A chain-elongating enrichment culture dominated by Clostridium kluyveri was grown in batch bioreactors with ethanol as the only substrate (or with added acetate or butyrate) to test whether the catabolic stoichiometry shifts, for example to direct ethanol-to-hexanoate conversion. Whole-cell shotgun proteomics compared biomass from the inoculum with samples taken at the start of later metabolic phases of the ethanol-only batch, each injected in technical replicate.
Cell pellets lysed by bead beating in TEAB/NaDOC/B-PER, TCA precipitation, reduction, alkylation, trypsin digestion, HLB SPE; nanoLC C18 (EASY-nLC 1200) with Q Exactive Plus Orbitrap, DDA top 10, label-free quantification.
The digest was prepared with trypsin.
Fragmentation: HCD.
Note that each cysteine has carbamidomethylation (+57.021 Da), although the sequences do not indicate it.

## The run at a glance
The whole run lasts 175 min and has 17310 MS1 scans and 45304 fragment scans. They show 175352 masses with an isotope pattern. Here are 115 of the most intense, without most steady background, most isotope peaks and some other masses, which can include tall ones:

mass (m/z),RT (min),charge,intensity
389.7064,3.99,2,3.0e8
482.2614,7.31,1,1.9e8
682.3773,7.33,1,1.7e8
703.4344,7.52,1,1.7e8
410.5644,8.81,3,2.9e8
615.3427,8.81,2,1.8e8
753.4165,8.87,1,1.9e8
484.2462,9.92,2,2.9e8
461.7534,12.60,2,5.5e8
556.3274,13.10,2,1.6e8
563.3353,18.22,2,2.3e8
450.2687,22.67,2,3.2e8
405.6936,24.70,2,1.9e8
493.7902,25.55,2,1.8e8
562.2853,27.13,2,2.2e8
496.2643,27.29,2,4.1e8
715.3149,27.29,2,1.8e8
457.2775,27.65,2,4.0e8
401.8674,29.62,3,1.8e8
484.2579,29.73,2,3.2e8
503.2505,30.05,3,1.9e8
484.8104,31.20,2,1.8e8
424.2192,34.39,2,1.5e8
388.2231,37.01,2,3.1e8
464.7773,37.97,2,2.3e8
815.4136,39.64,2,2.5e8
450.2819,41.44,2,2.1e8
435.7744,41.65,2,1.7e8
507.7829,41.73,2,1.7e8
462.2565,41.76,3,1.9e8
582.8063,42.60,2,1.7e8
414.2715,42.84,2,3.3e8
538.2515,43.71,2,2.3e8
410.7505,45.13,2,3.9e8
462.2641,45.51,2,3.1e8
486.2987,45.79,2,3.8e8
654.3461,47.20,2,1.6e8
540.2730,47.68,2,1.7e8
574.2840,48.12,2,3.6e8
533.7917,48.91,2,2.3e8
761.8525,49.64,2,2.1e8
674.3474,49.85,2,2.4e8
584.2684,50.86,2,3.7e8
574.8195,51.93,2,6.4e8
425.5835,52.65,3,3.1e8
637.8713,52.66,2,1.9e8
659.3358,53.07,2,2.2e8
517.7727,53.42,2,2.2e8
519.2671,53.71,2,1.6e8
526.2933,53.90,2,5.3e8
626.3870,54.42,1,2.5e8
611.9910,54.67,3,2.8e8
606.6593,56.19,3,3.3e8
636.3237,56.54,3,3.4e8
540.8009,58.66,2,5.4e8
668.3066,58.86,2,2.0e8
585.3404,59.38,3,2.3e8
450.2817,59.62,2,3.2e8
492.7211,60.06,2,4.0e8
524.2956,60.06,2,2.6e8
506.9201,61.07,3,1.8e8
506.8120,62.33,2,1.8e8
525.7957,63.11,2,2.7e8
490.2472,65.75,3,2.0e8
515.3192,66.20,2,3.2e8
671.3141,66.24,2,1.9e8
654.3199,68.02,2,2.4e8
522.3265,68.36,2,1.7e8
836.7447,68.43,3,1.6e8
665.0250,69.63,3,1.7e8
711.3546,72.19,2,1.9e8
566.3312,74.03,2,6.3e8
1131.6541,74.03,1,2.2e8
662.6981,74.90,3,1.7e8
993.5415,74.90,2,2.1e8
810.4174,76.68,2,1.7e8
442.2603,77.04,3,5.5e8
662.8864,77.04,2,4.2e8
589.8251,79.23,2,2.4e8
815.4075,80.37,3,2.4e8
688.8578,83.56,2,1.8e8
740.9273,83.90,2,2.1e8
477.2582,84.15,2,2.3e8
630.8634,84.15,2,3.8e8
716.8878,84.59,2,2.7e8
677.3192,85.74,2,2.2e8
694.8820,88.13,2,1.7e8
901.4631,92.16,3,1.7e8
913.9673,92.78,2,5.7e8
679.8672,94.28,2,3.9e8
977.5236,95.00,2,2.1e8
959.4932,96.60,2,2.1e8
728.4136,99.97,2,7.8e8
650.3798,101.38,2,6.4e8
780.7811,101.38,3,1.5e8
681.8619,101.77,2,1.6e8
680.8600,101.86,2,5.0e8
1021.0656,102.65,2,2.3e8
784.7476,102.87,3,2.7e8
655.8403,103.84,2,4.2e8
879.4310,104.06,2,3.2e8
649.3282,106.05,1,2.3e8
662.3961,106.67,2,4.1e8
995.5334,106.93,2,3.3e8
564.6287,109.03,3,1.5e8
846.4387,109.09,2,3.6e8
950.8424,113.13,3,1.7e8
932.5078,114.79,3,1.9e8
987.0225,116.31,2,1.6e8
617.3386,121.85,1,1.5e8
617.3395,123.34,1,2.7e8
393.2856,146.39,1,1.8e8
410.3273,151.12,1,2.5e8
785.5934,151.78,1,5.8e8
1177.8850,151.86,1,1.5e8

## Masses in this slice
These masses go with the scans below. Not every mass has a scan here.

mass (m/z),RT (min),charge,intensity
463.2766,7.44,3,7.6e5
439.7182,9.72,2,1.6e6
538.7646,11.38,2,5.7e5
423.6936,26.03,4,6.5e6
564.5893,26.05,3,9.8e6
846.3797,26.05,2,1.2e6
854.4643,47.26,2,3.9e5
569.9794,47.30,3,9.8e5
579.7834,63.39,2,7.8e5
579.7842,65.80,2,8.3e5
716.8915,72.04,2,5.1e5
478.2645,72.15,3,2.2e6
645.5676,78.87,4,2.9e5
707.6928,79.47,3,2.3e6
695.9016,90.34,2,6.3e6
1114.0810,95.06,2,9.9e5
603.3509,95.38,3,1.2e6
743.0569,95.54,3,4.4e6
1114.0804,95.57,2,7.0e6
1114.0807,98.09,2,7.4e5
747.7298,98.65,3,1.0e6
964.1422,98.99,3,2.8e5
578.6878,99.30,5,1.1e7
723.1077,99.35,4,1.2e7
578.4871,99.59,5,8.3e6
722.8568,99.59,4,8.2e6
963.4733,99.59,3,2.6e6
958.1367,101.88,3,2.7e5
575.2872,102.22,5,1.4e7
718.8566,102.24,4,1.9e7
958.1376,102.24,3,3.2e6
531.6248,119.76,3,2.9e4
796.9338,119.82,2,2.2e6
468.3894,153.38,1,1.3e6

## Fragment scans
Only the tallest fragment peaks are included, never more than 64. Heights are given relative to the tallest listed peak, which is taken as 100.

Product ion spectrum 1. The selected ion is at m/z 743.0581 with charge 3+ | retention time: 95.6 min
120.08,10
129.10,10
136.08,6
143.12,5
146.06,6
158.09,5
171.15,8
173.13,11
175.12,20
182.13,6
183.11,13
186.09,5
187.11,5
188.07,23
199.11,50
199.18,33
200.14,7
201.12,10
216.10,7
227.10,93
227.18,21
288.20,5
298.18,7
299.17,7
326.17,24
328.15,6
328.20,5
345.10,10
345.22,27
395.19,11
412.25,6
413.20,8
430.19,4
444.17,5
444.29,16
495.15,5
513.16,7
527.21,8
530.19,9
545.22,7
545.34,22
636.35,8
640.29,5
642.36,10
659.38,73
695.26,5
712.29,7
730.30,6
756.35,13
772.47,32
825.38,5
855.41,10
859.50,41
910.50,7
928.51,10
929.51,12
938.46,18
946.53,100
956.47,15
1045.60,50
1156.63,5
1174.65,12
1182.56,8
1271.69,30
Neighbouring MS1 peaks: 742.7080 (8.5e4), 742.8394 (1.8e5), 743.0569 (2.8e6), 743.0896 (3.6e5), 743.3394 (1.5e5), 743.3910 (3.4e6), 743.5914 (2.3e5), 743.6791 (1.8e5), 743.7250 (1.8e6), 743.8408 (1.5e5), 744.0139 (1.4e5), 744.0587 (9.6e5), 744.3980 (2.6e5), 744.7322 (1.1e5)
Ion assignments: 175.12 -> y1 +R, 288.20 -> y2 +L, 345.22 -> y3 +G, 444.29 -> y4 +V, 545.34 -> y5 +T, 659.38 -> y6 +N, 772.47 -> y7 +I, 859.50 -> y8 +S, 946.53 -> y9 +S, 1045.60 -> y10 +V, 1174.65 -> y11 +E, 1271.69 -> y12 +P, 636.35 -> y12++, 227.18 -> b2 +II, 412.25 -> b4 +GQ, 756.35 -> b8, 855.41 -> b9 +V, 956.47 -> b10 +T, 1182.56 -> b12 +PE, 158.09 -> y1-NH3, 328.20 -> y3-NH3, 642.36 -> y6-NH3, 928.51 -> y9-H2O, 929.51 -> y9-NH3, 1156.63 -> y11-H2O, 938.46 -> b10-H2O, 199.18 -> a2, 173.13 -> int(VT-CO), 183.11 -> int(VT-H2O), 186.09 -> int(GQ), 187.11 -> int(VS), 199.11 -> int(TP), 201.12 -> int(VT), 216.10 -> int(NT), 227.10 -> int(PE), 298.18 -> int(VTP), 299.17 -> int(IGQ), 326.17 -> int(PEV), 328.15 -> int(TPE), 345.10 -> int(DGGD), 413.20 -> int(DVTP)
Peptide call: IIGQDGGDVTPEVSSINTVGLR [99%]

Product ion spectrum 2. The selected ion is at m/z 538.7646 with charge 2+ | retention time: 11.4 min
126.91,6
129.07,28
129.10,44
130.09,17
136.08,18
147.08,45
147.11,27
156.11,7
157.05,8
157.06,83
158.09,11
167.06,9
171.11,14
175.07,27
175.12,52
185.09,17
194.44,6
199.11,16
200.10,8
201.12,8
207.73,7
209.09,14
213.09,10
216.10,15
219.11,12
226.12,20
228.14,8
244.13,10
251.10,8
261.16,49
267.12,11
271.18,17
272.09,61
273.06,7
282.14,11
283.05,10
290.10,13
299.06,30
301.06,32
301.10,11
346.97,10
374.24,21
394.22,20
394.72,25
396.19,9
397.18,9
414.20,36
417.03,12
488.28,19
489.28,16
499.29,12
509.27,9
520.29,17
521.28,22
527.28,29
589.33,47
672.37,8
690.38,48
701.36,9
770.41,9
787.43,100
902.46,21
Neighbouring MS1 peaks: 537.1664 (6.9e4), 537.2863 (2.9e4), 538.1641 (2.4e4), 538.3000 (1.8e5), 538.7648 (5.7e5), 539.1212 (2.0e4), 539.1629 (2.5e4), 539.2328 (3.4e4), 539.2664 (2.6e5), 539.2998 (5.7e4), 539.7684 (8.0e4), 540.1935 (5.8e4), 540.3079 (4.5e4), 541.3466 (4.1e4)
Ion assignments: 147.11 -> y1 +K, 261.16 -> y2 +N, 374.24 -> y3 +I, 488.28 -> y4 +N, 589.33 -> y5 +T, 690.38 -> y6 +T, 787.43 -> y7 +P, 394.22 -> y7++, 902.46 -> y8 +D, 175.07 -> b2 +SS, 290.10 -> b3 +D, 129.10 -> y1-H2O, 130.09 -> y1-NH3, 244.13 -> y2-NH3, 672.37 -> y6-H2O, 770.41 -> y7-NH3, 157.06 -> b2-H2O, 272.09 -> b3-H2O, 147.08 -> a2, 171.11 -> int(PT-CO), 185.09 -> int(DP-CO), 199.11 -> int(PT), 213.09 -> int(DP), 216.10 -> int(TN), 228.14 -> int(NI), 414.20 -> int(PTTN), 527.28 -> int(PTTNI)
Peptide call: SSDPTTNINK [99%]

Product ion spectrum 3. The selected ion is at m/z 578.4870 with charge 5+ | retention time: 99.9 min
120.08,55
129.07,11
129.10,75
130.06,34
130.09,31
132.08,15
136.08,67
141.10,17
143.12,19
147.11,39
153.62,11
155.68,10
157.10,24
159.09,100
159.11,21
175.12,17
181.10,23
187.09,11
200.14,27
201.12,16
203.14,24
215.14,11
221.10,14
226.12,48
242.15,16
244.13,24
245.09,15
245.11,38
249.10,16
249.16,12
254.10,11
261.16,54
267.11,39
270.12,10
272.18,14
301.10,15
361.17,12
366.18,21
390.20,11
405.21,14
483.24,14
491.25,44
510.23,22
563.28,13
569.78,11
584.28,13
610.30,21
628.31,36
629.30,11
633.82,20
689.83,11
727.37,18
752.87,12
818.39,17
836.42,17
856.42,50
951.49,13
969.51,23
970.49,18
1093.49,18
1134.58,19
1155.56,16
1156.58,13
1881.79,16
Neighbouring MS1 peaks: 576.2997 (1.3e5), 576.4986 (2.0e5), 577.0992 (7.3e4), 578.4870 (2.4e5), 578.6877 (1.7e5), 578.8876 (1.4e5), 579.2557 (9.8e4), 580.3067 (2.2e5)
Ion assignments: 147.11 -> y1 +K, 261.16 -> y2 +N, 390.20 -> y3 +E, 491.25 -> y4 +T, 628.31 -> y5 +H, 727.37 -> y6 +V, 856.42 -> y7 +E, 969.51 -> y8 +I, 157.10 -> b2 +VG, 244.13 -> b3 +S, 130.09 -> y1-NH3, 187.09 -> y3-NH3++, 610.30 -> y5-H2O, 951.49 -> y8-H2O, 569.78 -> y9-NH3++, 226.12 -> b3-H2O, 129.10 -> a2, 242.15 -> int(IQ), 249.10 -> int(EH-H2O), 267.11 -> int(EH), 366.18 -> int(VEH), 405.21 -> int(YIQ), 584.28 -> int(PM[+15.9949]LPE), 136.08 -> imm(Y), 159.09 -> imm(W)
Peptide call: VGSVEHPM[+15.9949]LPEHYIQWIEVHTENK [90%]

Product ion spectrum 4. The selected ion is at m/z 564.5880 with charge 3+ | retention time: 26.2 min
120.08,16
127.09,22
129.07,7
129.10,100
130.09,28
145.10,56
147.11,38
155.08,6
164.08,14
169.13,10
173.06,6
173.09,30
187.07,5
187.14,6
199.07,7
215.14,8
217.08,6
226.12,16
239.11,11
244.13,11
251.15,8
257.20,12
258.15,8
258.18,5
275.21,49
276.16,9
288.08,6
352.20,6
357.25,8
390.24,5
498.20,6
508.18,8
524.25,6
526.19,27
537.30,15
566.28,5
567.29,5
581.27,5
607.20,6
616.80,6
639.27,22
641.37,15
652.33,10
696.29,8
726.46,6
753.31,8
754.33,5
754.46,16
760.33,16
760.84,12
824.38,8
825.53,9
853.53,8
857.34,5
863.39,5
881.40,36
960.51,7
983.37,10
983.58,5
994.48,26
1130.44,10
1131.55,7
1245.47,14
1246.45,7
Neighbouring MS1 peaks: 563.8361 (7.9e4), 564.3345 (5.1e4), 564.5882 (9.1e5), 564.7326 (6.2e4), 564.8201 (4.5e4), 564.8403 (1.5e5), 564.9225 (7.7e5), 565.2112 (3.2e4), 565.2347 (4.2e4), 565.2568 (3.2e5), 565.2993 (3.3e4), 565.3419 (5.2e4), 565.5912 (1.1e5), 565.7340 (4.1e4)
Ion assignments: 147.11 -> y1 +K, 275.21 -> y2 +K, 390.24 -> y3 +D, 537.30 -> y4 +F, 652.33 -> y5 +D, 824.38 -> y7 +GD, 881.40 -> y8 +G, 994.48 -> y9 +L, 1131.55 -> y10 +H, 566.28 -> y10++, 616.80 -> y11++ +T, 760.33 -> y14++ +N[+0.9840]GD, 173.09 -> b2 +AT, 129.10 -> y1-H2O, 130.09 -> y1-NH3, 257.20 -> y2-H2O, 258.18 -> y2-NH3, 863.39 -> y8-H2O, 155.08 -> b2-H2O, 145.10 -> a2, 173.06 -> int(N[+0.9840]G), 199.07 -> int(TN[+0.9840]-H2O), 217.08 -> int(TN[+0.9840]), 239.11 -> int(TH), 244.13 -> int(DK), 251.15 -> int(HL), 288.08 -> int(N[+0.9840]GD), 352.20 -> int(THL), 120.08 -> imm(F)
Peptide call: ATN[+0.9840]GDTHLGGDDFDKK [90%]

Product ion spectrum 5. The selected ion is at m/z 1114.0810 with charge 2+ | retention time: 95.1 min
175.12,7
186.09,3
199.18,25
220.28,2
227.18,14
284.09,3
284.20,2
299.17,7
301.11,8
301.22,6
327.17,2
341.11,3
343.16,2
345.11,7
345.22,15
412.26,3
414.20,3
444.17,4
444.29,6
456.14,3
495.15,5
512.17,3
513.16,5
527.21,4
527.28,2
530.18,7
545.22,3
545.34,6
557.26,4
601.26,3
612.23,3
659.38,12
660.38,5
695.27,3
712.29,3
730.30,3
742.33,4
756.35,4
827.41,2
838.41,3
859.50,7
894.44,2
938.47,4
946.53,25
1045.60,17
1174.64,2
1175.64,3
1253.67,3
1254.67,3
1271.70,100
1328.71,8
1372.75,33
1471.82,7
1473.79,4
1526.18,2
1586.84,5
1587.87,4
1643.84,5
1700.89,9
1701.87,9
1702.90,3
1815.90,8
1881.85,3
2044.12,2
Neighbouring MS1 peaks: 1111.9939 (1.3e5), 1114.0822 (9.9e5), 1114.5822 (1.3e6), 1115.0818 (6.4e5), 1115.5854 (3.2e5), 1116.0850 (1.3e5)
Same neutral mass as scan 1, at another charge. Recurring here: that scan's y4, y5, y6, y8, y9, y10, y11 and y12.
Ion assignments: 175.12 -> y1 +R, 345.22 -> y3 +GL, 444.29 -> y4 +V, 545.34 -> y5 +T, 659.38 -> y6 +N, 859.50 -> y8 +SI, 946.53 -> y9 +S, 1045.60 -> y10 +V, 1174.64 -> y11 +E, 1271.70 -> y12 +P, 1372.75 -> y13 +T, 1471.82 -> y14 +V, 1586.84 -> y15 +D, 1643.84 -> y16 +G, 1700.89 -> y17 +G, 1815.90 -> y18 +D, 227.18 -> b2 +II, 284.20 -> b3 +G, 412.26 -> b4 +Q, 527.28 -> b5 +D, 756.35 -> b8 +GGD, 1253.67 -> y12-H2O, 1254.67 -> y12-NH3, 199.18 -> a2, 186.09 -> int(GQ), 299.17 -> int(IGQ), 301.11 -> int(GQD), 345.11 -> int(DGGD), 414.20 -> int(IGQD), 1175.64 -> y11 isotope
Peptide call: IIGQDGGDVTPEVSSINTVGLR [99%]

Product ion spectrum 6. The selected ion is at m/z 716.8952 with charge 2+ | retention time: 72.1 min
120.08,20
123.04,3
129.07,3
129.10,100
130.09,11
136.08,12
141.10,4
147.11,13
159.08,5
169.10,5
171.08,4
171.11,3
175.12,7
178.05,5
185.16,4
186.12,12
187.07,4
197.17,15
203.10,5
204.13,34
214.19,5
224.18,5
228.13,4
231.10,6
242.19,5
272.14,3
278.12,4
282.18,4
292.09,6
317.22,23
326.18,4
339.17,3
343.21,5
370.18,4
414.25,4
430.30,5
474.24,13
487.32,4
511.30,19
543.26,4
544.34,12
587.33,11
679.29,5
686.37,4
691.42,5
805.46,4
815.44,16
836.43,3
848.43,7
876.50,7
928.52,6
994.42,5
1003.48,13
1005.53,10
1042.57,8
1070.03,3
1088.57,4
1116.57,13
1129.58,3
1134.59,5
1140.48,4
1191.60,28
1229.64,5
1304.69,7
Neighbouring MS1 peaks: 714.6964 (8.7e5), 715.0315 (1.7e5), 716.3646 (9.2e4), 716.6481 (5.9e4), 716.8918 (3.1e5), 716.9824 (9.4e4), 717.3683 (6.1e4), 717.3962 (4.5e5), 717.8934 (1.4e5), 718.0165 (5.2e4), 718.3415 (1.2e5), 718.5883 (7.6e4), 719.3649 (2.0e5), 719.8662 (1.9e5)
Ion assignments: 147.11 -> y1 +K, 204.13 -> y2 +G, 317.22 -> y3 +L, 430.30 -> y4 +L, 487.32 -> y5 +G, 544.34 -> y6 +G, 691.42 -> y7 +F, 805.46 -> y8 +N, 876.50 -> y9 +A, 1005.53 -> y10 +E, 1134.59 -> y11 +E, 1191.60 -> y12 +G, 1304.69 -> y13 +I, 242.19 -> b2 +KI, 1003.48 -> b10, 1116.57 -> b11 +L, 1229.64 -> b12 +L, 129.10 -> y1-H2O, 130.09 -> y1-NH3, 186.12 -> y2-H2O, 224.18 -> b2-H2O, 282.18 -> b3-NH3, 214.19 -> a2, 1088.57 -> a11, 159.08 -> int(GE-CO), 171.11 -> int(IG), 187.07 -> int(GE), 228.13 -> int(GGL), 120.08 -> imm(F)
Peptide call: KIGEEANFGGLLGK [99%]

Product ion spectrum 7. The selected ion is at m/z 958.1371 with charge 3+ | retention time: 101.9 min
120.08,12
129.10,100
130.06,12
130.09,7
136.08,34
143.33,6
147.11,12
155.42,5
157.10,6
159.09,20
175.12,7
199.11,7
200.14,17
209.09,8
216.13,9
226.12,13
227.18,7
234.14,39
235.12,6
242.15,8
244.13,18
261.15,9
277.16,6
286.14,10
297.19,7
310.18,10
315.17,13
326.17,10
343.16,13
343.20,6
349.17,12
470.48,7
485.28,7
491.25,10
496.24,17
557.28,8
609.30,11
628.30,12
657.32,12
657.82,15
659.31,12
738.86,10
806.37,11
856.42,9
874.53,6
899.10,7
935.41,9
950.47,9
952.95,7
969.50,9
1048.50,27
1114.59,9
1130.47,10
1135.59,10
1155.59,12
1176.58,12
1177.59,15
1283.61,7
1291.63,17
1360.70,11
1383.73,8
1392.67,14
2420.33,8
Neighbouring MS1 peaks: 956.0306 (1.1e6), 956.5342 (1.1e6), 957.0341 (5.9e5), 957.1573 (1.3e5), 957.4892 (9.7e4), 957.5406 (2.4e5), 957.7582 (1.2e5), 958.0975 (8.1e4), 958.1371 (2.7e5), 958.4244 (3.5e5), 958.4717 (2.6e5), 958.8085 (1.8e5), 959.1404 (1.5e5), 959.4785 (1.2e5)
Compared with scan 3, the neutral mass is about 16.01 Da lighter. Shared peaks include scan 3's b2, b3, y1, y2, y4, y5, y7 and y8.
Ion assignments: 147.11 -> y1 +K, 261.15 -> y2 +N, 491.25 -> y4 +TE, 628.30 -> y5 +H, 856.42 -> y7 +EV, 969.50 -> y8 +I, 1155.59 -> y9 +W, 157.10 -> b2 +VG, 244.13 -> b3 +S, 343.20 -> b4 +V, 609.30 -> b6 +EH, 950.47 -> b9 +PML, 1176.58 -> b11 +PE, 657.32 -> b12++ +H, 738.86 -> b13++ +Y, 130.09 -> y1-NH3, 226.12 -> b3-H2O, 129.10 -> a2, 216.13 -> a3, 235.12 -> int(HP), 242.15 -> int(IQ), 557.28 -> int(QWIE), 136.08 -> imm(Y), 159.09 -> imm(W), 657.82 -> b12++ isotope, 1177.59 -> b11 isotope
Peptide call: VGSVEHPMLPEHYIQWIEVHTENK [99%]

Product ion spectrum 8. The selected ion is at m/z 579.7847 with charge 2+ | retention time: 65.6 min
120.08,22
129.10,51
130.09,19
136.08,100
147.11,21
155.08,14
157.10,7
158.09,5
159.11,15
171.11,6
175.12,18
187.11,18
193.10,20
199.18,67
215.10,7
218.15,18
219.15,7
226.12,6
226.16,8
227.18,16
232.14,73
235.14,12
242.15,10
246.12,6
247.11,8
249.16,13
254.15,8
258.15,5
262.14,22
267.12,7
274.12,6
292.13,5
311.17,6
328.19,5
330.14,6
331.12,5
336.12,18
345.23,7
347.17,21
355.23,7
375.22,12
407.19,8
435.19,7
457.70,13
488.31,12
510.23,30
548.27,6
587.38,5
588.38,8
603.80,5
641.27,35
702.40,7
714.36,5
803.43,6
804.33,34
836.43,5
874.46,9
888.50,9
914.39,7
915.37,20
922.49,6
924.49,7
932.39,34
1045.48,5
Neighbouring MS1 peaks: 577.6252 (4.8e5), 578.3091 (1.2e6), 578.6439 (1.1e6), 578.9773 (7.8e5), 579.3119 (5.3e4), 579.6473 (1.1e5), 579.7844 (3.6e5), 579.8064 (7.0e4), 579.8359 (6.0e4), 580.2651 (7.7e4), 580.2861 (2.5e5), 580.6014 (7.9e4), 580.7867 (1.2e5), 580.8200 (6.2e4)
Ion assignments: 175.12 -> y1 +R, 232.14 -> y2 +G, 347.17 -> y3 +N[+0.9840], 510.23 -> y4 +Y, 641.27 -> y5 +M, 804.33 -> y6 +Y, 932.39 -> y7 +Q, 1045.48 -> y8 +L, 227.18 -> b2 +LL, 355.23 -> b3 +Q, 158.09 -> y1-NH3, 330.14 -> y3-NH3, 247.11 -> y4-NH3++, 915.37 -> y7-NH3, 199.18 -> a2, 242.15 -> int(LQ), 292.13 -> int(QY), 336.12 -> int(YN[+0.9840]G), 136.08 -> imm(Y)
Peptide call: LLQYMYN[+0.9840]GR [99%]

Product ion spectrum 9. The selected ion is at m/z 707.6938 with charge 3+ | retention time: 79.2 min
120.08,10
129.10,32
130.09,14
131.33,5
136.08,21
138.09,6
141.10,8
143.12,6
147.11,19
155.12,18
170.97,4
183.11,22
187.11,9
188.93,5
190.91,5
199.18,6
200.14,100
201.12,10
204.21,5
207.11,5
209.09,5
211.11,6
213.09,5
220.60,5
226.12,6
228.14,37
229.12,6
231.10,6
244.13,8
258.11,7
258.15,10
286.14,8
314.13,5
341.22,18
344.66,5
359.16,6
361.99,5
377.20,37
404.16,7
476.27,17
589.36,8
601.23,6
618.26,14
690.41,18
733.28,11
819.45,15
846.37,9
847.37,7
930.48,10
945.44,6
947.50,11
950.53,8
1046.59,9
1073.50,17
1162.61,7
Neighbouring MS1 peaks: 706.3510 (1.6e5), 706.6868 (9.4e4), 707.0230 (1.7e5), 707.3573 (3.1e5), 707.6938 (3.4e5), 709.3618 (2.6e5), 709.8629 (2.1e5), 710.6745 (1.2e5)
Ion assignments: 147.11 -> y1 +K, 377.20 -> y3 +TE, 476.27 -> y4 +V, 589.36 -> y5 +L, 690.41 -> y6 +T, 819.45 -> y7 +E, 947.50 -> y8 +Q, 1046.59 -> y9 +V, 228.14 -> b2 +NL, 341.22 -> b3 +I, 1073.50 -> b9, 129.10 -> y1-H2O, 130.09 -> y1-NH3, 258.15 -> y2-H2O, 930.48 -> y8-NH3, 211.11 -> b2-NH3, 200.14 -> a2, 183.11 -> int(VT-H2O), 201.12 -> int(VT), 213.09 -> int(ET-H2O), 231.10 -> int(ET), 244.13 -> int(DK), 258.11 -> int(QE), 359.16 -> int(DKD), 404.16 -> int(CDK)
Peptide call: NLICDKDVDVQETLVTEK as its M+2 isotope [99%]

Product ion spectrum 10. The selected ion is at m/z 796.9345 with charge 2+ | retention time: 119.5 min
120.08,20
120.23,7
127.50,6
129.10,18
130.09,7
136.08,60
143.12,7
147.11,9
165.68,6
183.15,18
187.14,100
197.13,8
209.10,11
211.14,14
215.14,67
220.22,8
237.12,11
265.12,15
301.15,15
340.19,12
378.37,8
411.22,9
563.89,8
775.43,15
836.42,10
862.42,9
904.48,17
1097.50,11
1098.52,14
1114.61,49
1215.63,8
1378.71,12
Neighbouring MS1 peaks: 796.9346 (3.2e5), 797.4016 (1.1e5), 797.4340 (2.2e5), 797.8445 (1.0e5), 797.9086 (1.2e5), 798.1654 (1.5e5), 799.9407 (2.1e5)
Ion assignments: 147.11 -> y1 +K, 775.43 -> y7, 904.48 -> y8 +E, 1114.61 -> y10 +PL, 1378.71 -> y12 +YT, 215.14 -> b2 +TL, 129.10 -> y1-H2O, 130.09 -> y1-NH3, 197.13 -> b2-H2O, 187.14 -> a2, 183.15 -> int(PL-CO), 211.14 -> int(PL), 237.12 -> int(YT-CO), 265.12 -> int(YT), 340.19 -> int(PLE), 411.22 -> int(PLEA), 136.08 -> imm(Y)
Peptide call: TLYTPLEAMELALK [90%]

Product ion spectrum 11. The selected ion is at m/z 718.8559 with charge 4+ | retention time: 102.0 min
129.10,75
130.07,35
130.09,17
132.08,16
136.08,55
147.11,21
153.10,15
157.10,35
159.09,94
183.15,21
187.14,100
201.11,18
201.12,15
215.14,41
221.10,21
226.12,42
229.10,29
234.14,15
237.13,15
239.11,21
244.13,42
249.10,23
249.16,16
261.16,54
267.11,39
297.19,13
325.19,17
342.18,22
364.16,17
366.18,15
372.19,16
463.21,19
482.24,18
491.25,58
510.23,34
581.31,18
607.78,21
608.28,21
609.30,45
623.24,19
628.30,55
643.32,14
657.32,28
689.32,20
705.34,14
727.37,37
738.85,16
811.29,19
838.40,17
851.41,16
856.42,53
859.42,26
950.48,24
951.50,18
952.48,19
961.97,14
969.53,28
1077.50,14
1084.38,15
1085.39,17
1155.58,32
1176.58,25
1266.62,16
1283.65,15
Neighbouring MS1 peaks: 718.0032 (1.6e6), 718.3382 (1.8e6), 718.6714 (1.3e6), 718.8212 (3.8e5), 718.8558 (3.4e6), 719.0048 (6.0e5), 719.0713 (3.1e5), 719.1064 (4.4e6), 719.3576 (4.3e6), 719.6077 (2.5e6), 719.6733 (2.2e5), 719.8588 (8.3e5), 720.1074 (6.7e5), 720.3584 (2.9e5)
Same neutral mass as scan 7, at another charge and at about the same time. Recurring here: that scan's b11, b12++, b13++, y1, y2, y4, y7 and y9.
Ion assignments: 147.11 -> y1 +K, 261.16 -> y2 +N, 491.25 -> y4 +TE, 727.37 -> y6 +VH, 856.42 -> y7 +E, 1155.58 -> y9 +WI, 1283.65 -> y10 +Q, 961.97 -> y15++, 157.10 -> b2 +VG, 244.13 -> b3 +S, 609.30 -> b6 +VEH, 950.48 -> b9 +PML, 1176.58 -> b11 +PE, 657.32 -> b12++ +H, 738.85 -> b13++ +Y, 859.42 -> b15++ +IQ, 130.09 -> y1-NH3, 372.19 -> y3-H2O, 951.50 -> y8-H2O, 1266.62 -> y10-NH3, 226.12 -> b3-H2O, 325.19 -> b4-H2O, 129.10 -> a2, 581.31 -> a6, 201.11 -> int(PM-CO), 221.10 -> int(HT-H2O), 229.10 -> int(PM), 237.13 -> int(VH), 239.11 -> int(HT), 249.10 -> int(EH-H2O), 267.11 -> int(EH), 342.18 -> int(PML), 366.18 -> int(VEH), 705.34 -> int(PMLPEH), 136.08 -> imm(Y), 159.09 -> imm(W)
Peptide call: VGSVEHPMLPEHYIQWIEVHTENK [99%]

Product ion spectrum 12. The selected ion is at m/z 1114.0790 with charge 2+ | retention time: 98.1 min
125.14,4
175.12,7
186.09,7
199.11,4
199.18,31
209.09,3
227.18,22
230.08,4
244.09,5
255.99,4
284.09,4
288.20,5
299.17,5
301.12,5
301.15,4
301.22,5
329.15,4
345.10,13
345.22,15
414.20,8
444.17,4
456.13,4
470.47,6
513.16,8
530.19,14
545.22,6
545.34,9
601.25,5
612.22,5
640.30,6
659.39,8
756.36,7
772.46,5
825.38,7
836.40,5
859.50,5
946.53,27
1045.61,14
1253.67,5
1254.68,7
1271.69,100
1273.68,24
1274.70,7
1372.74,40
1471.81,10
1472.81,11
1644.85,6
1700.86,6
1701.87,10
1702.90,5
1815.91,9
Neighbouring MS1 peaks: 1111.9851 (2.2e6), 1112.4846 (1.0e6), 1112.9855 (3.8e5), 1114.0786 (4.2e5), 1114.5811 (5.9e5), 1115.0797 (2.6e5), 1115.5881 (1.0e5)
Same precursor as scan 5, but 3 min later. Shared peaks include that scan's y6, y8, y9, y10, y12, y13, y14 and y18.
Ion assignments: 175.12 -> y1 +R, 345.22 -> y3 +GL, 545.34 -> y5 +TV, 659.39 -> y6 +N, 772.46 -> y7 +I, 859.50 -> y8 +S, 946.53 -> y9 +S, 1045.61 -> y10 +V, 1271.69 -> y12 +PE, 1372.74 -> y13 +T, 1471.81 -> y14 +V, 1815.91 -> y18, 227.18 -> b2 +II, 756.36 -> b8, 199.18 -> a2, 186.09 -> int(GQ), 199.11 -> int(TP), 230.08 -> int(DGG), 244.09 -> int(QD), 299.17 -> int(IGQ), 301.12 -> int(GQD), 329.15 -> int(GGDV), 345.10 -> int(DGGD), 414.20 -> int(IGQD), 1472.81 -> y14 isotope
Peptide call: IIGQDGGDVTPEVSSINTVGLR [99%]

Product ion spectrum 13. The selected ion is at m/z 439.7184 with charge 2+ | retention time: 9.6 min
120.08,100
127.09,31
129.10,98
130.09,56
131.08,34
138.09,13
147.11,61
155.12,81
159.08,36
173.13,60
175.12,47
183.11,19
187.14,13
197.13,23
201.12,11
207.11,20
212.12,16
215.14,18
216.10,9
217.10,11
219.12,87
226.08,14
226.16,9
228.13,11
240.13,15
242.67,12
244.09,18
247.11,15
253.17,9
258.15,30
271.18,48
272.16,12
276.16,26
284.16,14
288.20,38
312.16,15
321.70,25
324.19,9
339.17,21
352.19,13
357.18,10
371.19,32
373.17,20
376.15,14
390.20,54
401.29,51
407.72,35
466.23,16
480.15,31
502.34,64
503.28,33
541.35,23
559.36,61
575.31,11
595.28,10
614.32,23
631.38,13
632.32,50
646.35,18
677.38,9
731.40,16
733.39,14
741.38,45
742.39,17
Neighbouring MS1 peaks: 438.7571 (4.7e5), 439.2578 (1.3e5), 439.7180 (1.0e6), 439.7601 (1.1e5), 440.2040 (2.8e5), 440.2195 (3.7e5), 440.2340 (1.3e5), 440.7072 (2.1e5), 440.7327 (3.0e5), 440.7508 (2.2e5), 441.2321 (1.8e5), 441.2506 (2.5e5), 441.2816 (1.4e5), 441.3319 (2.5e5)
Ion assignments: 147.11 -> y1 +K, 276.16 -> y2 +E, 390.20 -> y3 +N, 503.28 -> y4 +I, 632.32 -> y5 +E, 731.40 -> y6 +V, 247.11 -> b2 +M[+15.9949]V, 376.15 -> b3 +E, 129.10 -> y1-H2O, 130.09 -> y1-NH3, 258.15 -> y2-H2O, 373.17 -> y3-NH3, 614.32 -> y5-H2O, 183.11 -> b2-CH4SO, 312.16 -> b3-CH4SO, 219.12 -> a2, 407.72 -> precursor-CH4SO++, 339.17 -> int(EIN-H2O), 357.18 -> int(EIN)
Peptide call: M[+15.9949]VEINEK [99%]

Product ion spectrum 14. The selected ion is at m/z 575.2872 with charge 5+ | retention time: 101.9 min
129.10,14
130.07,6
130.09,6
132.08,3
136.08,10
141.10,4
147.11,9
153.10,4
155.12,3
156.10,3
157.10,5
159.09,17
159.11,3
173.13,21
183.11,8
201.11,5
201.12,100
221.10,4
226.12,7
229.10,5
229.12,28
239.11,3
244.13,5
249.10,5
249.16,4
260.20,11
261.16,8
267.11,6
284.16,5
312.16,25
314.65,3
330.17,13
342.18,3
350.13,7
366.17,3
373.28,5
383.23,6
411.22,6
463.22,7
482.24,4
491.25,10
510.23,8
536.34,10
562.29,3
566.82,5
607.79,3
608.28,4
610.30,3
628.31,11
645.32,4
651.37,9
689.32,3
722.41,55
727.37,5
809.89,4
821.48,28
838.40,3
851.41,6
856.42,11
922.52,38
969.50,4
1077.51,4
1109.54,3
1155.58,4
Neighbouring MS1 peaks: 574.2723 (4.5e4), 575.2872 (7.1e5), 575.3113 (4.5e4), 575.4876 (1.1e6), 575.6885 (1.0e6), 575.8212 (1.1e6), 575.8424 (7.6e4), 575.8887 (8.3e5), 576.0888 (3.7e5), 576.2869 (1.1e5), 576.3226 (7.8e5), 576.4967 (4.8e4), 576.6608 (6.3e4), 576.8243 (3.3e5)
The same neutral mass as scan 11, in a different charge state and at about the same time. Recurring here: scan 11's b2, b3, y1, y2, y4, y6, y7 and y9.
Ion assignments: 147.11 -> y1 +K, 261.16 -> y2 +N, 491.25 -> y4 +TE, 628.31 -> y5 +H, 314.65 -> y5++, 727.37 -> y6 +V, 856.42 -> y7 +E, 969.50 -> y8 +I, 1155.58 -> y9 +W, 157.10 -> b2 +VG, 244.13 -> b3 +S, 130.09 -> y1-NH3, 610.30 -> y5-H2O, 838.40 -> y7-H2O, 226.12 -> b3-H2O, 129.10 -> a2, 342.18 -> int(PML), 136.08 -> imm(Y), 159.09 -> imm(W)
Peptide call: VGSVEHPMLPEHYIQWIEVHTENK [90%]

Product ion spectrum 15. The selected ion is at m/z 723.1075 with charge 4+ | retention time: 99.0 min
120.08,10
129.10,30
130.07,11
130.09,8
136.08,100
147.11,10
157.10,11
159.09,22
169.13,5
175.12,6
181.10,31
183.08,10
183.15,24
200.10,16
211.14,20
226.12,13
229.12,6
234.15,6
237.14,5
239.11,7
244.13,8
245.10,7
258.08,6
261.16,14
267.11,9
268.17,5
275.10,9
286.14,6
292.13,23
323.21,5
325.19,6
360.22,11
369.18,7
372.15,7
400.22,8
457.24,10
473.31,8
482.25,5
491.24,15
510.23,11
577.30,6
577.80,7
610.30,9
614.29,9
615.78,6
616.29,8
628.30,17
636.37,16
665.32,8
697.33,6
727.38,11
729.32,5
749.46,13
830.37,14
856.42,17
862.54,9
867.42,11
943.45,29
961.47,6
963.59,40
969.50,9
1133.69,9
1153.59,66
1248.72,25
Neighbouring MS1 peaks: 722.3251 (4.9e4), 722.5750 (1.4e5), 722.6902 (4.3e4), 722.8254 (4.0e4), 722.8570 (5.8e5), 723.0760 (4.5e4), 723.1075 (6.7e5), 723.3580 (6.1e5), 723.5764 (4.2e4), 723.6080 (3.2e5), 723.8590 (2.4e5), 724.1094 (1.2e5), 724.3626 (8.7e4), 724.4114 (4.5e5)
Ion assignments: 147.11 -> y1 +K, 261.16 -> y2 +N, 491.24 -> y4 +TE, 628.30 -> y5 +H, 727.38 -> y6 +V, 856.42 -> y7 +E, 286.14 -> y7+++, 969.50 -> y8 +I, 157.10 -> b2 +VG, 244.13 -> b3 +S, 665.32 -> b12++, 867.42 -> b15++ +YIQ, 130.09 -> y1-NH3, 610.30 -> y5-H2O, 226.12 -> b3-H2O, 325.19 -> b4-H2O, 129.10 -> a2, 136.08 -> imm(Y), 159.09 -> imm(W)
Peptide call: VGSVEHPM[+15.9949]LPEHYIQWIEVHTENK as its M+1 isotope [90%]

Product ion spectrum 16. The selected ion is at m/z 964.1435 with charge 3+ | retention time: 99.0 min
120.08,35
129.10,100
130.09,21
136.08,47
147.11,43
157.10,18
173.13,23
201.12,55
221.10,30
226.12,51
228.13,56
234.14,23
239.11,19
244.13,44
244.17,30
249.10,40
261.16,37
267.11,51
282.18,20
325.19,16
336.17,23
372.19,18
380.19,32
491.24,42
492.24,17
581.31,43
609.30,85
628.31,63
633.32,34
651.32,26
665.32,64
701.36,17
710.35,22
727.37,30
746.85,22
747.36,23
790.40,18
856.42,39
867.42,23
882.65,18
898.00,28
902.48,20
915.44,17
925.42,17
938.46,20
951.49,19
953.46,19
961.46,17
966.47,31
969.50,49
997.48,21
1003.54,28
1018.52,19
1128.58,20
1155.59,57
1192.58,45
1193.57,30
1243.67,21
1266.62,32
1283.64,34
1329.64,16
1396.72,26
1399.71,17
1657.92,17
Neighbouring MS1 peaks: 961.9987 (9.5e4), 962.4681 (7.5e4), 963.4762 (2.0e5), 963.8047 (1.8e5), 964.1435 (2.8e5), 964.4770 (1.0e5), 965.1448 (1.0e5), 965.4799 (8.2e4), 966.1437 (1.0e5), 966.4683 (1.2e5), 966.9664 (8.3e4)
Ion assignments: 147.11 -> y1 +K, 261.16 -> y2 +N, 491.24 -> y4 +TE, 628.31 -> y5 +H, 727.37 -> y6 +V, 856.42 -> y7 +E, 969.50 -> y8 +I, 1155.59 -> y9 +W, 1283.64 -> y10 +Q, 1396.72 -> y11 +I, 1018.52 -> y16++, 157.10 -> b2 +VG, 244.13 -> b3 +S, 609.30 -> b6 +VEH, 966.47 -> b9 +PM[+15.9949]L, 1192.58 -> b11 +PE, 1329.64 -> b12 +H, 665.32 -> b12++, 746.85 -> b13++ +Y, 867.42 -> b15++ +IQ, 130.09 -> y1-NH3, 372.19 -> y3-H2O, 710.35 -> y6-NH3, 951.49 -> y8-H2O, 1266.62 -> y10-NH3, 633.32 -> y10-H2O++, 953.46 -> y15-NH3++, 226.12 -> b3-H2O, 325.19 -> b4-H2O, 902.48 -> b9-CH4SO, 129.10 -> a2, 581.31 -> a6, 221.10 -> int(HT-H2O), 239.11 -> int(HT), 249.10 -> int(EH-H2O), 267.11 -> int(EH), 136.08 -> imm(Y), 747.36 -> b13++ isotope
Peptide call: VGSVEHPM[+15.9949]LPEHYIQWIEVHTENK as its M+2 isotope [99%]

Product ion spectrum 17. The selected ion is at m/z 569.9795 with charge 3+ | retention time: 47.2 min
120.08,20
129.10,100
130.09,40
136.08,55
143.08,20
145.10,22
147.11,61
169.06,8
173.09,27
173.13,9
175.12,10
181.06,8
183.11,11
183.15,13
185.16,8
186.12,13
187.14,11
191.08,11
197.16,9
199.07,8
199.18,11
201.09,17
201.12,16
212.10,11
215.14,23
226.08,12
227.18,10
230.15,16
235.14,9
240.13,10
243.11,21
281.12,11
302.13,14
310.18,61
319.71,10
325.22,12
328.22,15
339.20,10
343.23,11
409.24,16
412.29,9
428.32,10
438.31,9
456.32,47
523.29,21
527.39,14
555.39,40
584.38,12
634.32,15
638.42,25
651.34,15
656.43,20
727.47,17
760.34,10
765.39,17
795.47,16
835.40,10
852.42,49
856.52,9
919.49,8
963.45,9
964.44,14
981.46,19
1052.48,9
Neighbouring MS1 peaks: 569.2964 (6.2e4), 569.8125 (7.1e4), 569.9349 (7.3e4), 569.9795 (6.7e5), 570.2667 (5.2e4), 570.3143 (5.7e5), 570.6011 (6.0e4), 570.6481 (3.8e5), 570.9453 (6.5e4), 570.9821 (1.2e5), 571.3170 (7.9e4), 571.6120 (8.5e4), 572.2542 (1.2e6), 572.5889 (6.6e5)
Ion assignments: 147.11 -> y1 +K, 310.18 -> y2 +Y, 409.24 -> y3 +V, 523.29 -> y4 +N, 651.34 -> y5 +Q, 765.39 -> y6 +N, 852.42 -> y7 +S, 981.46 -> y8 +E, 230.15 -> b2 +KT, 343.23 -> b3 +L, 456.32 -> b4 +I, 555.39 -> b5 +V, 656.43 -> b6 +T, 727.47 -> b7 +A, 856.52 -> b8 +E, 129.10 -> y1-H2O, 130.09 -> y1-NH3, 634.32 -> y5-NH3, 835.40 -> y7-NH3, 963.45 -> y8-H2O, 964.44 -> y8-NH3, 325.22 -> b3-H2O, 438.31 -> b4-H2O, 638.42 -> b6-H2O, 319.71 -> b6-H2O++, 428.32 -> a4, 527.39 -> a5, 145.10 -> int(TA-CO), 173.09 -> int(TA), 173.13 -> int(VT-CO), 183.11 -> int(VT-H2O), 187.14 -> int(TL-CO), 199.18 -> int(LI-CO), 201.09 -> int(AE), 201.12 -> int(VT), 215.14 -> int(TL), 227.18 -> int(LI), 243.11 -> int(NQ), 302.13 -> int(TAE), 328.22 -> int(TLI), 136.08 -> imm(Y)
Peptide call: KTLIVTAESNQNVYK [99%]

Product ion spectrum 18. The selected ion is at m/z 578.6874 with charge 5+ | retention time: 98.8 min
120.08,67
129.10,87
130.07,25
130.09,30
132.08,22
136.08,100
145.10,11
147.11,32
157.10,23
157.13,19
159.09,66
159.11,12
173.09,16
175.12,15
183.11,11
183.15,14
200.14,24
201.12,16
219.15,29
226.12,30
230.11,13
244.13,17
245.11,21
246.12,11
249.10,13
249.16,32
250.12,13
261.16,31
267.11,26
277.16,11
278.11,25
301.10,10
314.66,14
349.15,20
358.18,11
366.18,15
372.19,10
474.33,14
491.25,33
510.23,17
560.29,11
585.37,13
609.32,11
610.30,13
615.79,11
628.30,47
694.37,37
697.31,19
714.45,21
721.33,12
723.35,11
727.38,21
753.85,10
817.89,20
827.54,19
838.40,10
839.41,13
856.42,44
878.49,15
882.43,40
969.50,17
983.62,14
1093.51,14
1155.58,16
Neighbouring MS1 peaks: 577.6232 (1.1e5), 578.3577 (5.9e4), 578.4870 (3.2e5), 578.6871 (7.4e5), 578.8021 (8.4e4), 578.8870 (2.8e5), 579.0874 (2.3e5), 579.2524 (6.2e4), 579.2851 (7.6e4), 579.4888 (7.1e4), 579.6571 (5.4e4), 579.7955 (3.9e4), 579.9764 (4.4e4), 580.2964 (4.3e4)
Ion assignments: 147.11 -> y1 +K, 261.16 -> y2 +N, 491.25 -> y4 +TE, 246.12 -> y4++, 628.30 -> y5 +H, 314.66 -> y5++, 727.38 -> y6 +V, 856.42 -> y7 +E, 969.50 -> y8 +I, 1155.58 -> y9 +W, 882.43 -> y21+++, 157.10 -> b2 +VG, 244.13 -> b3 +S, 130.09 -> y1-NH3, 372.19 -> y3-H2O, 610.30 -> y5-H2O, 838.40 -> y7-H2O, 226.12 -> b3-H2O, 129.10 -> a2, 249.10 -> int(EH-H2O), 249.16 -> int(YI-CO), 267.11 -> int(EH), 277.16 -> int(YI), 358.18 -> int(PM[+15.9949]L), 366.18 -> int(VEH), 721.33 -> int(PM[+15.9949]LPEH), 136.08 -> imm(Y), 159.09 -> imm(W), 839.41 -> y7-H2O isotope
Peptide call: VGSVEHPM[+15.9949]LPEHYIQWIEVHTENK as its M+1 isotope [90%]

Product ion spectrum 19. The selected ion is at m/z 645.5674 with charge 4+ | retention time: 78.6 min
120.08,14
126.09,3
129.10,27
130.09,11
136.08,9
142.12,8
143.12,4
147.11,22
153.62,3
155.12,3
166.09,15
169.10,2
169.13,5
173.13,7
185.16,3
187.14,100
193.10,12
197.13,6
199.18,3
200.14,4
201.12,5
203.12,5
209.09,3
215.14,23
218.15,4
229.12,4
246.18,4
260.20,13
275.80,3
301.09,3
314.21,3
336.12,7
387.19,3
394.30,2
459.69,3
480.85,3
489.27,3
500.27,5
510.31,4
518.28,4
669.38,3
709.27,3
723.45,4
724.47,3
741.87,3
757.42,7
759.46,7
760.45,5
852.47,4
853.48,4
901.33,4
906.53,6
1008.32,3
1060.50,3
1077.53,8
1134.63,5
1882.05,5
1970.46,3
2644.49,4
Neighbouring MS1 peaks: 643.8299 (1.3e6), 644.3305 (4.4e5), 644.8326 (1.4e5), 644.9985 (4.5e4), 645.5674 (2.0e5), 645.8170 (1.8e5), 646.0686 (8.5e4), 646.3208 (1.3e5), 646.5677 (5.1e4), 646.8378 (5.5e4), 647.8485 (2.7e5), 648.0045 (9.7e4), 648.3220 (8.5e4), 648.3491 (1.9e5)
Ion assignments: 147.11 -> y1 +K, 260.20 -> y2 +L, 518.28 -> y4 +EE, 759.46 -> y6 +LK, 906.53 -> y7 +F, 510.31 -> y8++ +L, 1134.63 -> y9 +D, 215.14 -> b2 +TI, 314.21 -> b3 +V, 129.10 -> y1-H2O, 130.09 -> y1-NH3, 500.27 -> y4-H2O, 197.13 -> b2-H2O, 187.14 -> a2, 201.12 -> int(DL-CO), 229.12 -> int(DL), 387.19 -> int(KEE), 489.27 -> int(DLFL), 120.08 -> imm(F)
Peptide call: TIVM[+15.9949]CNHDQQTTDLFLKEELK [90%]

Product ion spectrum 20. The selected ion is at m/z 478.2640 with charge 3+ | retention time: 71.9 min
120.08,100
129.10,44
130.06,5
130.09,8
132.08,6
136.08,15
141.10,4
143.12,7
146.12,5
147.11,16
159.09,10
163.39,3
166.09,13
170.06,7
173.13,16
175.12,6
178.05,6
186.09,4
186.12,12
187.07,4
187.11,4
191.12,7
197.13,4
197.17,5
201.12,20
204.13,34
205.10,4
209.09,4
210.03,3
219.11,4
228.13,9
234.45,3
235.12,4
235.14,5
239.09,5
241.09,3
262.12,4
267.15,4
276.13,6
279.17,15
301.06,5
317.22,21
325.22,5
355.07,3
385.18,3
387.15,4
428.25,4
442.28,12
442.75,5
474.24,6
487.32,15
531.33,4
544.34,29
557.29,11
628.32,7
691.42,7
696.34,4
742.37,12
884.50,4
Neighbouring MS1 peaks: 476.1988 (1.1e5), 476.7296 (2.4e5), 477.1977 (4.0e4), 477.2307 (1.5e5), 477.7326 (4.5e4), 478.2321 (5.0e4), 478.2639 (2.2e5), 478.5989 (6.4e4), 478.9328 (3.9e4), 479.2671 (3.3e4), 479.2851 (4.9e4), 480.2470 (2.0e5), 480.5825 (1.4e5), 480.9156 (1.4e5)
Same neutral mass as scan 6, at another charge and at about the same time. Recurring here: scan 6's y1, y2, y3, y5, y6 and y7.
Ion assignments: 147.11 -> y1 +K, 204.13 -> y2 +G, 317.22 -> y3 +L, 487.32 -> y5 +GL, 544.34 -> y6 +G, 691.42 -> y7 +F, 428.25 -> b4, 557.29 -> b5 +E, 628.32 -> b6 +A, 742.37 -> b7 +N, 129.10 -> y1-H2O, 130.09 -> y1-NH3, 186.12 -> y2-H2O, 187.11 -> y2-NH3, 141.10 -> b3-H2O++, 186.09 -> int(AN), 187.07 -> int(GE), 205.10 -> int(FG), 228.13 -> int(GGL), 262.12 -> int(NF), 120.08 -> imm(F)
Peptide call: KIGEEANFGGLLGK [99%]

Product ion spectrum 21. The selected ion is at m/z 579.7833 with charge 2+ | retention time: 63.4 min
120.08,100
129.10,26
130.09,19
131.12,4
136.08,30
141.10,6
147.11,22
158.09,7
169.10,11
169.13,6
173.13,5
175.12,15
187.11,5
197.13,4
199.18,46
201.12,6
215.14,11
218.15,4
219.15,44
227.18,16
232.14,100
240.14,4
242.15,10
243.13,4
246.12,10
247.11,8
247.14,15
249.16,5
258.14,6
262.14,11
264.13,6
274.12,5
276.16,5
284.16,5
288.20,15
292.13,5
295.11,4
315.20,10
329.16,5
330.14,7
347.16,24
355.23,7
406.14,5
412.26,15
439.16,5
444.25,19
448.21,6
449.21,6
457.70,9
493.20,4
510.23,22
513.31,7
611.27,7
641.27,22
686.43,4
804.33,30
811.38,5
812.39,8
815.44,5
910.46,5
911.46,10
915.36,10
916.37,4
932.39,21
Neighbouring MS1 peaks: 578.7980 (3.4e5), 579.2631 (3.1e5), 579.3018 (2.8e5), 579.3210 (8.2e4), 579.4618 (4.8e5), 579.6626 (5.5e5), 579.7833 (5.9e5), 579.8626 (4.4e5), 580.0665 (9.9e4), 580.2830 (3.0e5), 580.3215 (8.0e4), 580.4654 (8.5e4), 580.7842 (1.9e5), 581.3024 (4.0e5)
The same precursor as scan 8, but 2 min earlier. Shared peaks include that scan's b3, y1, y2, y3, y4, y5, y6 and y7.
Ion assignments: 175.12 -> y1 +R, 232.14 -> y2 +G, 347.16 -> y3 +N[+0.9840], 510.23 -> y4 +Y, 641.27 -> y5 +M, 804.33 -> y6 +Y, 932.39 -> y7 +Q, 227.18 -> b2 +LL, 355.23 -> b3 +Q, 158.09 -> y1-NH3, 329.16 -> y3-H2O, 330.14 -> y3-NH3, 493.20 -> y4-NH3, 247.11 -> y4-NH3++, 915.36 -> y7-NH3, 199.18 -> a2, 242.15 -> int(LQ), 264.13 -> int(QY-CO), 292.13 -> int(QY), 295.11 -> int(YM), 136.08 -> imm(Y)
Peptide call: LLQYMYN[+0.9840]GR [99%]

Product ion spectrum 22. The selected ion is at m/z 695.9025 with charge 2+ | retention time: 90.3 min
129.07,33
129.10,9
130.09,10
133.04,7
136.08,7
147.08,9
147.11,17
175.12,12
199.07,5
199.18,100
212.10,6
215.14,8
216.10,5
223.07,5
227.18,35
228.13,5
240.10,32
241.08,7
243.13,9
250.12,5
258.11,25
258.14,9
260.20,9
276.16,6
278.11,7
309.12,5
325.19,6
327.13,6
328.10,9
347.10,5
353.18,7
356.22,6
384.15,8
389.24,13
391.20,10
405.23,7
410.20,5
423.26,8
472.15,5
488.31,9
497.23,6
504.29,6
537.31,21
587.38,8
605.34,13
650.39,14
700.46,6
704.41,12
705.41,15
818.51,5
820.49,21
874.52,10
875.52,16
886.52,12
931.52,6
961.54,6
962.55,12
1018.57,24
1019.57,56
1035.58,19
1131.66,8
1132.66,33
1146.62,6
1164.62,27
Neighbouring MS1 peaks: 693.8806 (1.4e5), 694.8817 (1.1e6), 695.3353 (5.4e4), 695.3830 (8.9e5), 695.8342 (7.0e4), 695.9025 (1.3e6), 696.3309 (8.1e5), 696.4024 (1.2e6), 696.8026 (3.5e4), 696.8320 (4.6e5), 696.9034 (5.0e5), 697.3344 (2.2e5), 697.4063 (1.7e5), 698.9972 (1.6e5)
Ion assignments: 147.11 -> y1 +K, 260.20 -> y2 +I, 423.26 -> y3 +Y, 537.31 -> y4 +N, 650.39 -> y5 +I, 820.49 -> y7 +GL, 1035.58 -> y9 +SQ, 1164.62 -> y10 +E, 227.18 -> b2 +II, 356.22 -> b3 +E, 129.10 -> y1-H2O, 130.09 -> y1-NH3, 931.52 -> y8-NH3, 1146.62 -> y10-H2O, 199.18 -> a2, 391.20 -> int(INY), 136.08 -> imm(Y)
Peptide call: IIESQGLINYIK [99%]
Another precursor seems to contribute: EQIGSGLVTVMVR [z=2] - 175.12 -> y1, 258.11 -> b2, 405.23 -> y3, 504.29 -> y4, 605.34 -> y5, 704.41 -> y6, 874.52 -> y8, 961.54 -> y9, 1018.57 -> y10, 1131.66 -> y11

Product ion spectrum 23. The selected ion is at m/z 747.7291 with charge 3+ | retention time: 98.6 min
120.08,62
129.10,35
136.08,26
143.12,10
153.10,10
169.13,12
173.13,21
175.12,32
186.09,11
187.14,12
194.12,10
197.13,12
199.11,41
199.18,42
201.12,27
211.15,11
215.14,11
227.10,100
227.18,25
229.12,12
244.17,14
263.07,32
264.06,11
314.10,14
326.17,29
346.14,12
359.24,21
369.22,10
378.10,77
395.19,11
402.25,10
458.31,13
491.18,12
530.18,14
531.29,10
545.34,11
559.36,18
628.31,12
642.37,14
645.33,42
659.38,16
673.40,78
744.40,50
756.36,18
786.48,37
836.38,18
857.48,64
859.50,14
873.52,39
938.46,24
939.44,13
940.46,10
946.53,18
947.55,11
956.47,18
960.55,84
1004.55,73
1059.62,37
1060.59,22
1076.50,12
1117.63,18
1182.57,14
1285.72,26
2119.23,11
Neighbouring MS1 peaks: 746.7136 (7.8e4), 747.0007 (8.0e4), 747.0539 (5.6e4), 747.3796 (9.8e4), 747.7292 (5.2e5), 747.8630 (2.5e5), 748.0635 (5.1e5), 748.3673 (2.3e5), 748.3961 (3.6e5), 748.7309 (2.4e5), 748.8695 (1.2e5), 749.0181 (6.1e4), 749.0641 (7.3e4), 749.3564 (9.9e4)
Ion assignments: 359.24 -> y3 +GLR[+14.0157], 458.31 -> y4 +V, 559.36 -> y5 +T, 673.40 -> y6 +N, 786.48 -> y7 +I, 873.52 -> y8 +S, 960.55 -> y9 +S, 1059.62 -> y10 +V, 1285.72 -> y12 +PE, 227.18 -> b2 +II, 756.36 -> b8, 956.47 -> b10 +VT, 1182.57 -> b12 +PE, 938.46 -> b10-H2O, 939.44 -> b10-NH3, 199.18 -> a2, 326.17 -> int(PEV)
Peptide call: IIGQDGGDVTPEVSSINTVGLR[+14.0157] [45%]

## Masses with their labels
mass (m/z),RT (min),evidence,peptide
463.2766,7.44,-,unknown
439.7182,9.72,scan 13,M[+15.9949]VEINEK
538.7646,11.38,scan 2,SSDPTTNINK
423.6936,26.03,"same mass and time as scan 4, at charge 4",ATN[+0.9840]GDTHLGGDDFDKK
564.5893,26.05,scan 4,ATN[+0.9840]GDTHLGGDDFDKK
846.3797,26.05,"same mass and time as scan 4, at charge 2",ATN[+0.9840]GDTHLGGDDFDKK
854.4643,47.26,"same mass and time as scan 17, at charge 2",KTLIVTAESNQNVYK
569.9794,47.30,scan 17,KTLIVTAESNQNVYK
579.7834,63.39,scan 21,LLQYMYN[+0.9840]GR
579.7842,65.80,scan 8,LLQYMYN[+0.9840]GR
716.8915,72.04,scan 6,KIGEEANFGGLLGK
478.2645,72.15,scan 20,KIGEEANFGGLLGK
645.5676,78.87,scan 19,TIVM[+15.9949]CNHDQQTTDLFLKEELK
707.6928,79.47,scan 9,NLICDKDVDVQETLVTEK as its M+2 isotope
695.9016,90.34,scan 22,IIESQGLINYIK
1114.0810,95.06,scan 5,IIGQDGGDVTPEVSSINTVGLR
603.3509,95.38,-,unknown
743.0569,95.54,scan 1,IIGQDGGDVTPEVSSINTVGLR
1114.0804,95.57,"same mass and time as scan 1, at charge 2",IIGQDGGDVTPEVSSINTVGLR
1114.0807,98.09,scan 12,IIGQDGGDVTPEVSSINTVGLR
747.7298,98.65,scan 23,IIGQDGGDVTPEVSSINTVGLR[+14.0157] (only a guess)
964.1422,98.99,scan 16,VGSVEHPM[+15.9949]LPEHYIQWIEVHTENK as its M+2 isotope
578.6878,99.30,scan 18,VGSVEHPM[+15.9949]LPEHYIQWIEVHTENK as its M+1 isotope
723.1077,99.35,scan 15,VGSVEHPM[+15.9949]LPEHYIQWIEVHTENK as its M+1 isotope
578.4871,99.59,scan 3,VGSVEHPM[+15.9949]LPEHYIQWIEVHTENK
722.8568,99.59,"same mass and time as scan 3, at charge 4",VGSVEHPM[+15.9949]LPEHYIQWIEVHTENK
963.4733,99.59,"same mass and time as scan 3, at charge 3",VGSVEHPM[+15.9949]LPEHYIQWIEVHTENK
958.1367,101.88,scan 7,VGSVEHPMLPEHYIQWIEVHTENK
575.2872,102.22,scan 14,VGSVEHPMLPEHYIQWIEVHTENK
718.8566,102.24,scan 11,VGSVEHPMLPEHYIQWIEVHTENK
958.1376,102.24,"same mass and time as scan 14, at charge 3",VGSVEHPMLPEHYIQWIEVHTENK
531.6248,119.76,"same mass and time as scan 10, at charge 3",TLYTPLEAMELALK
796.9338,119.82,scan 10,TLYTPLEAMELALK
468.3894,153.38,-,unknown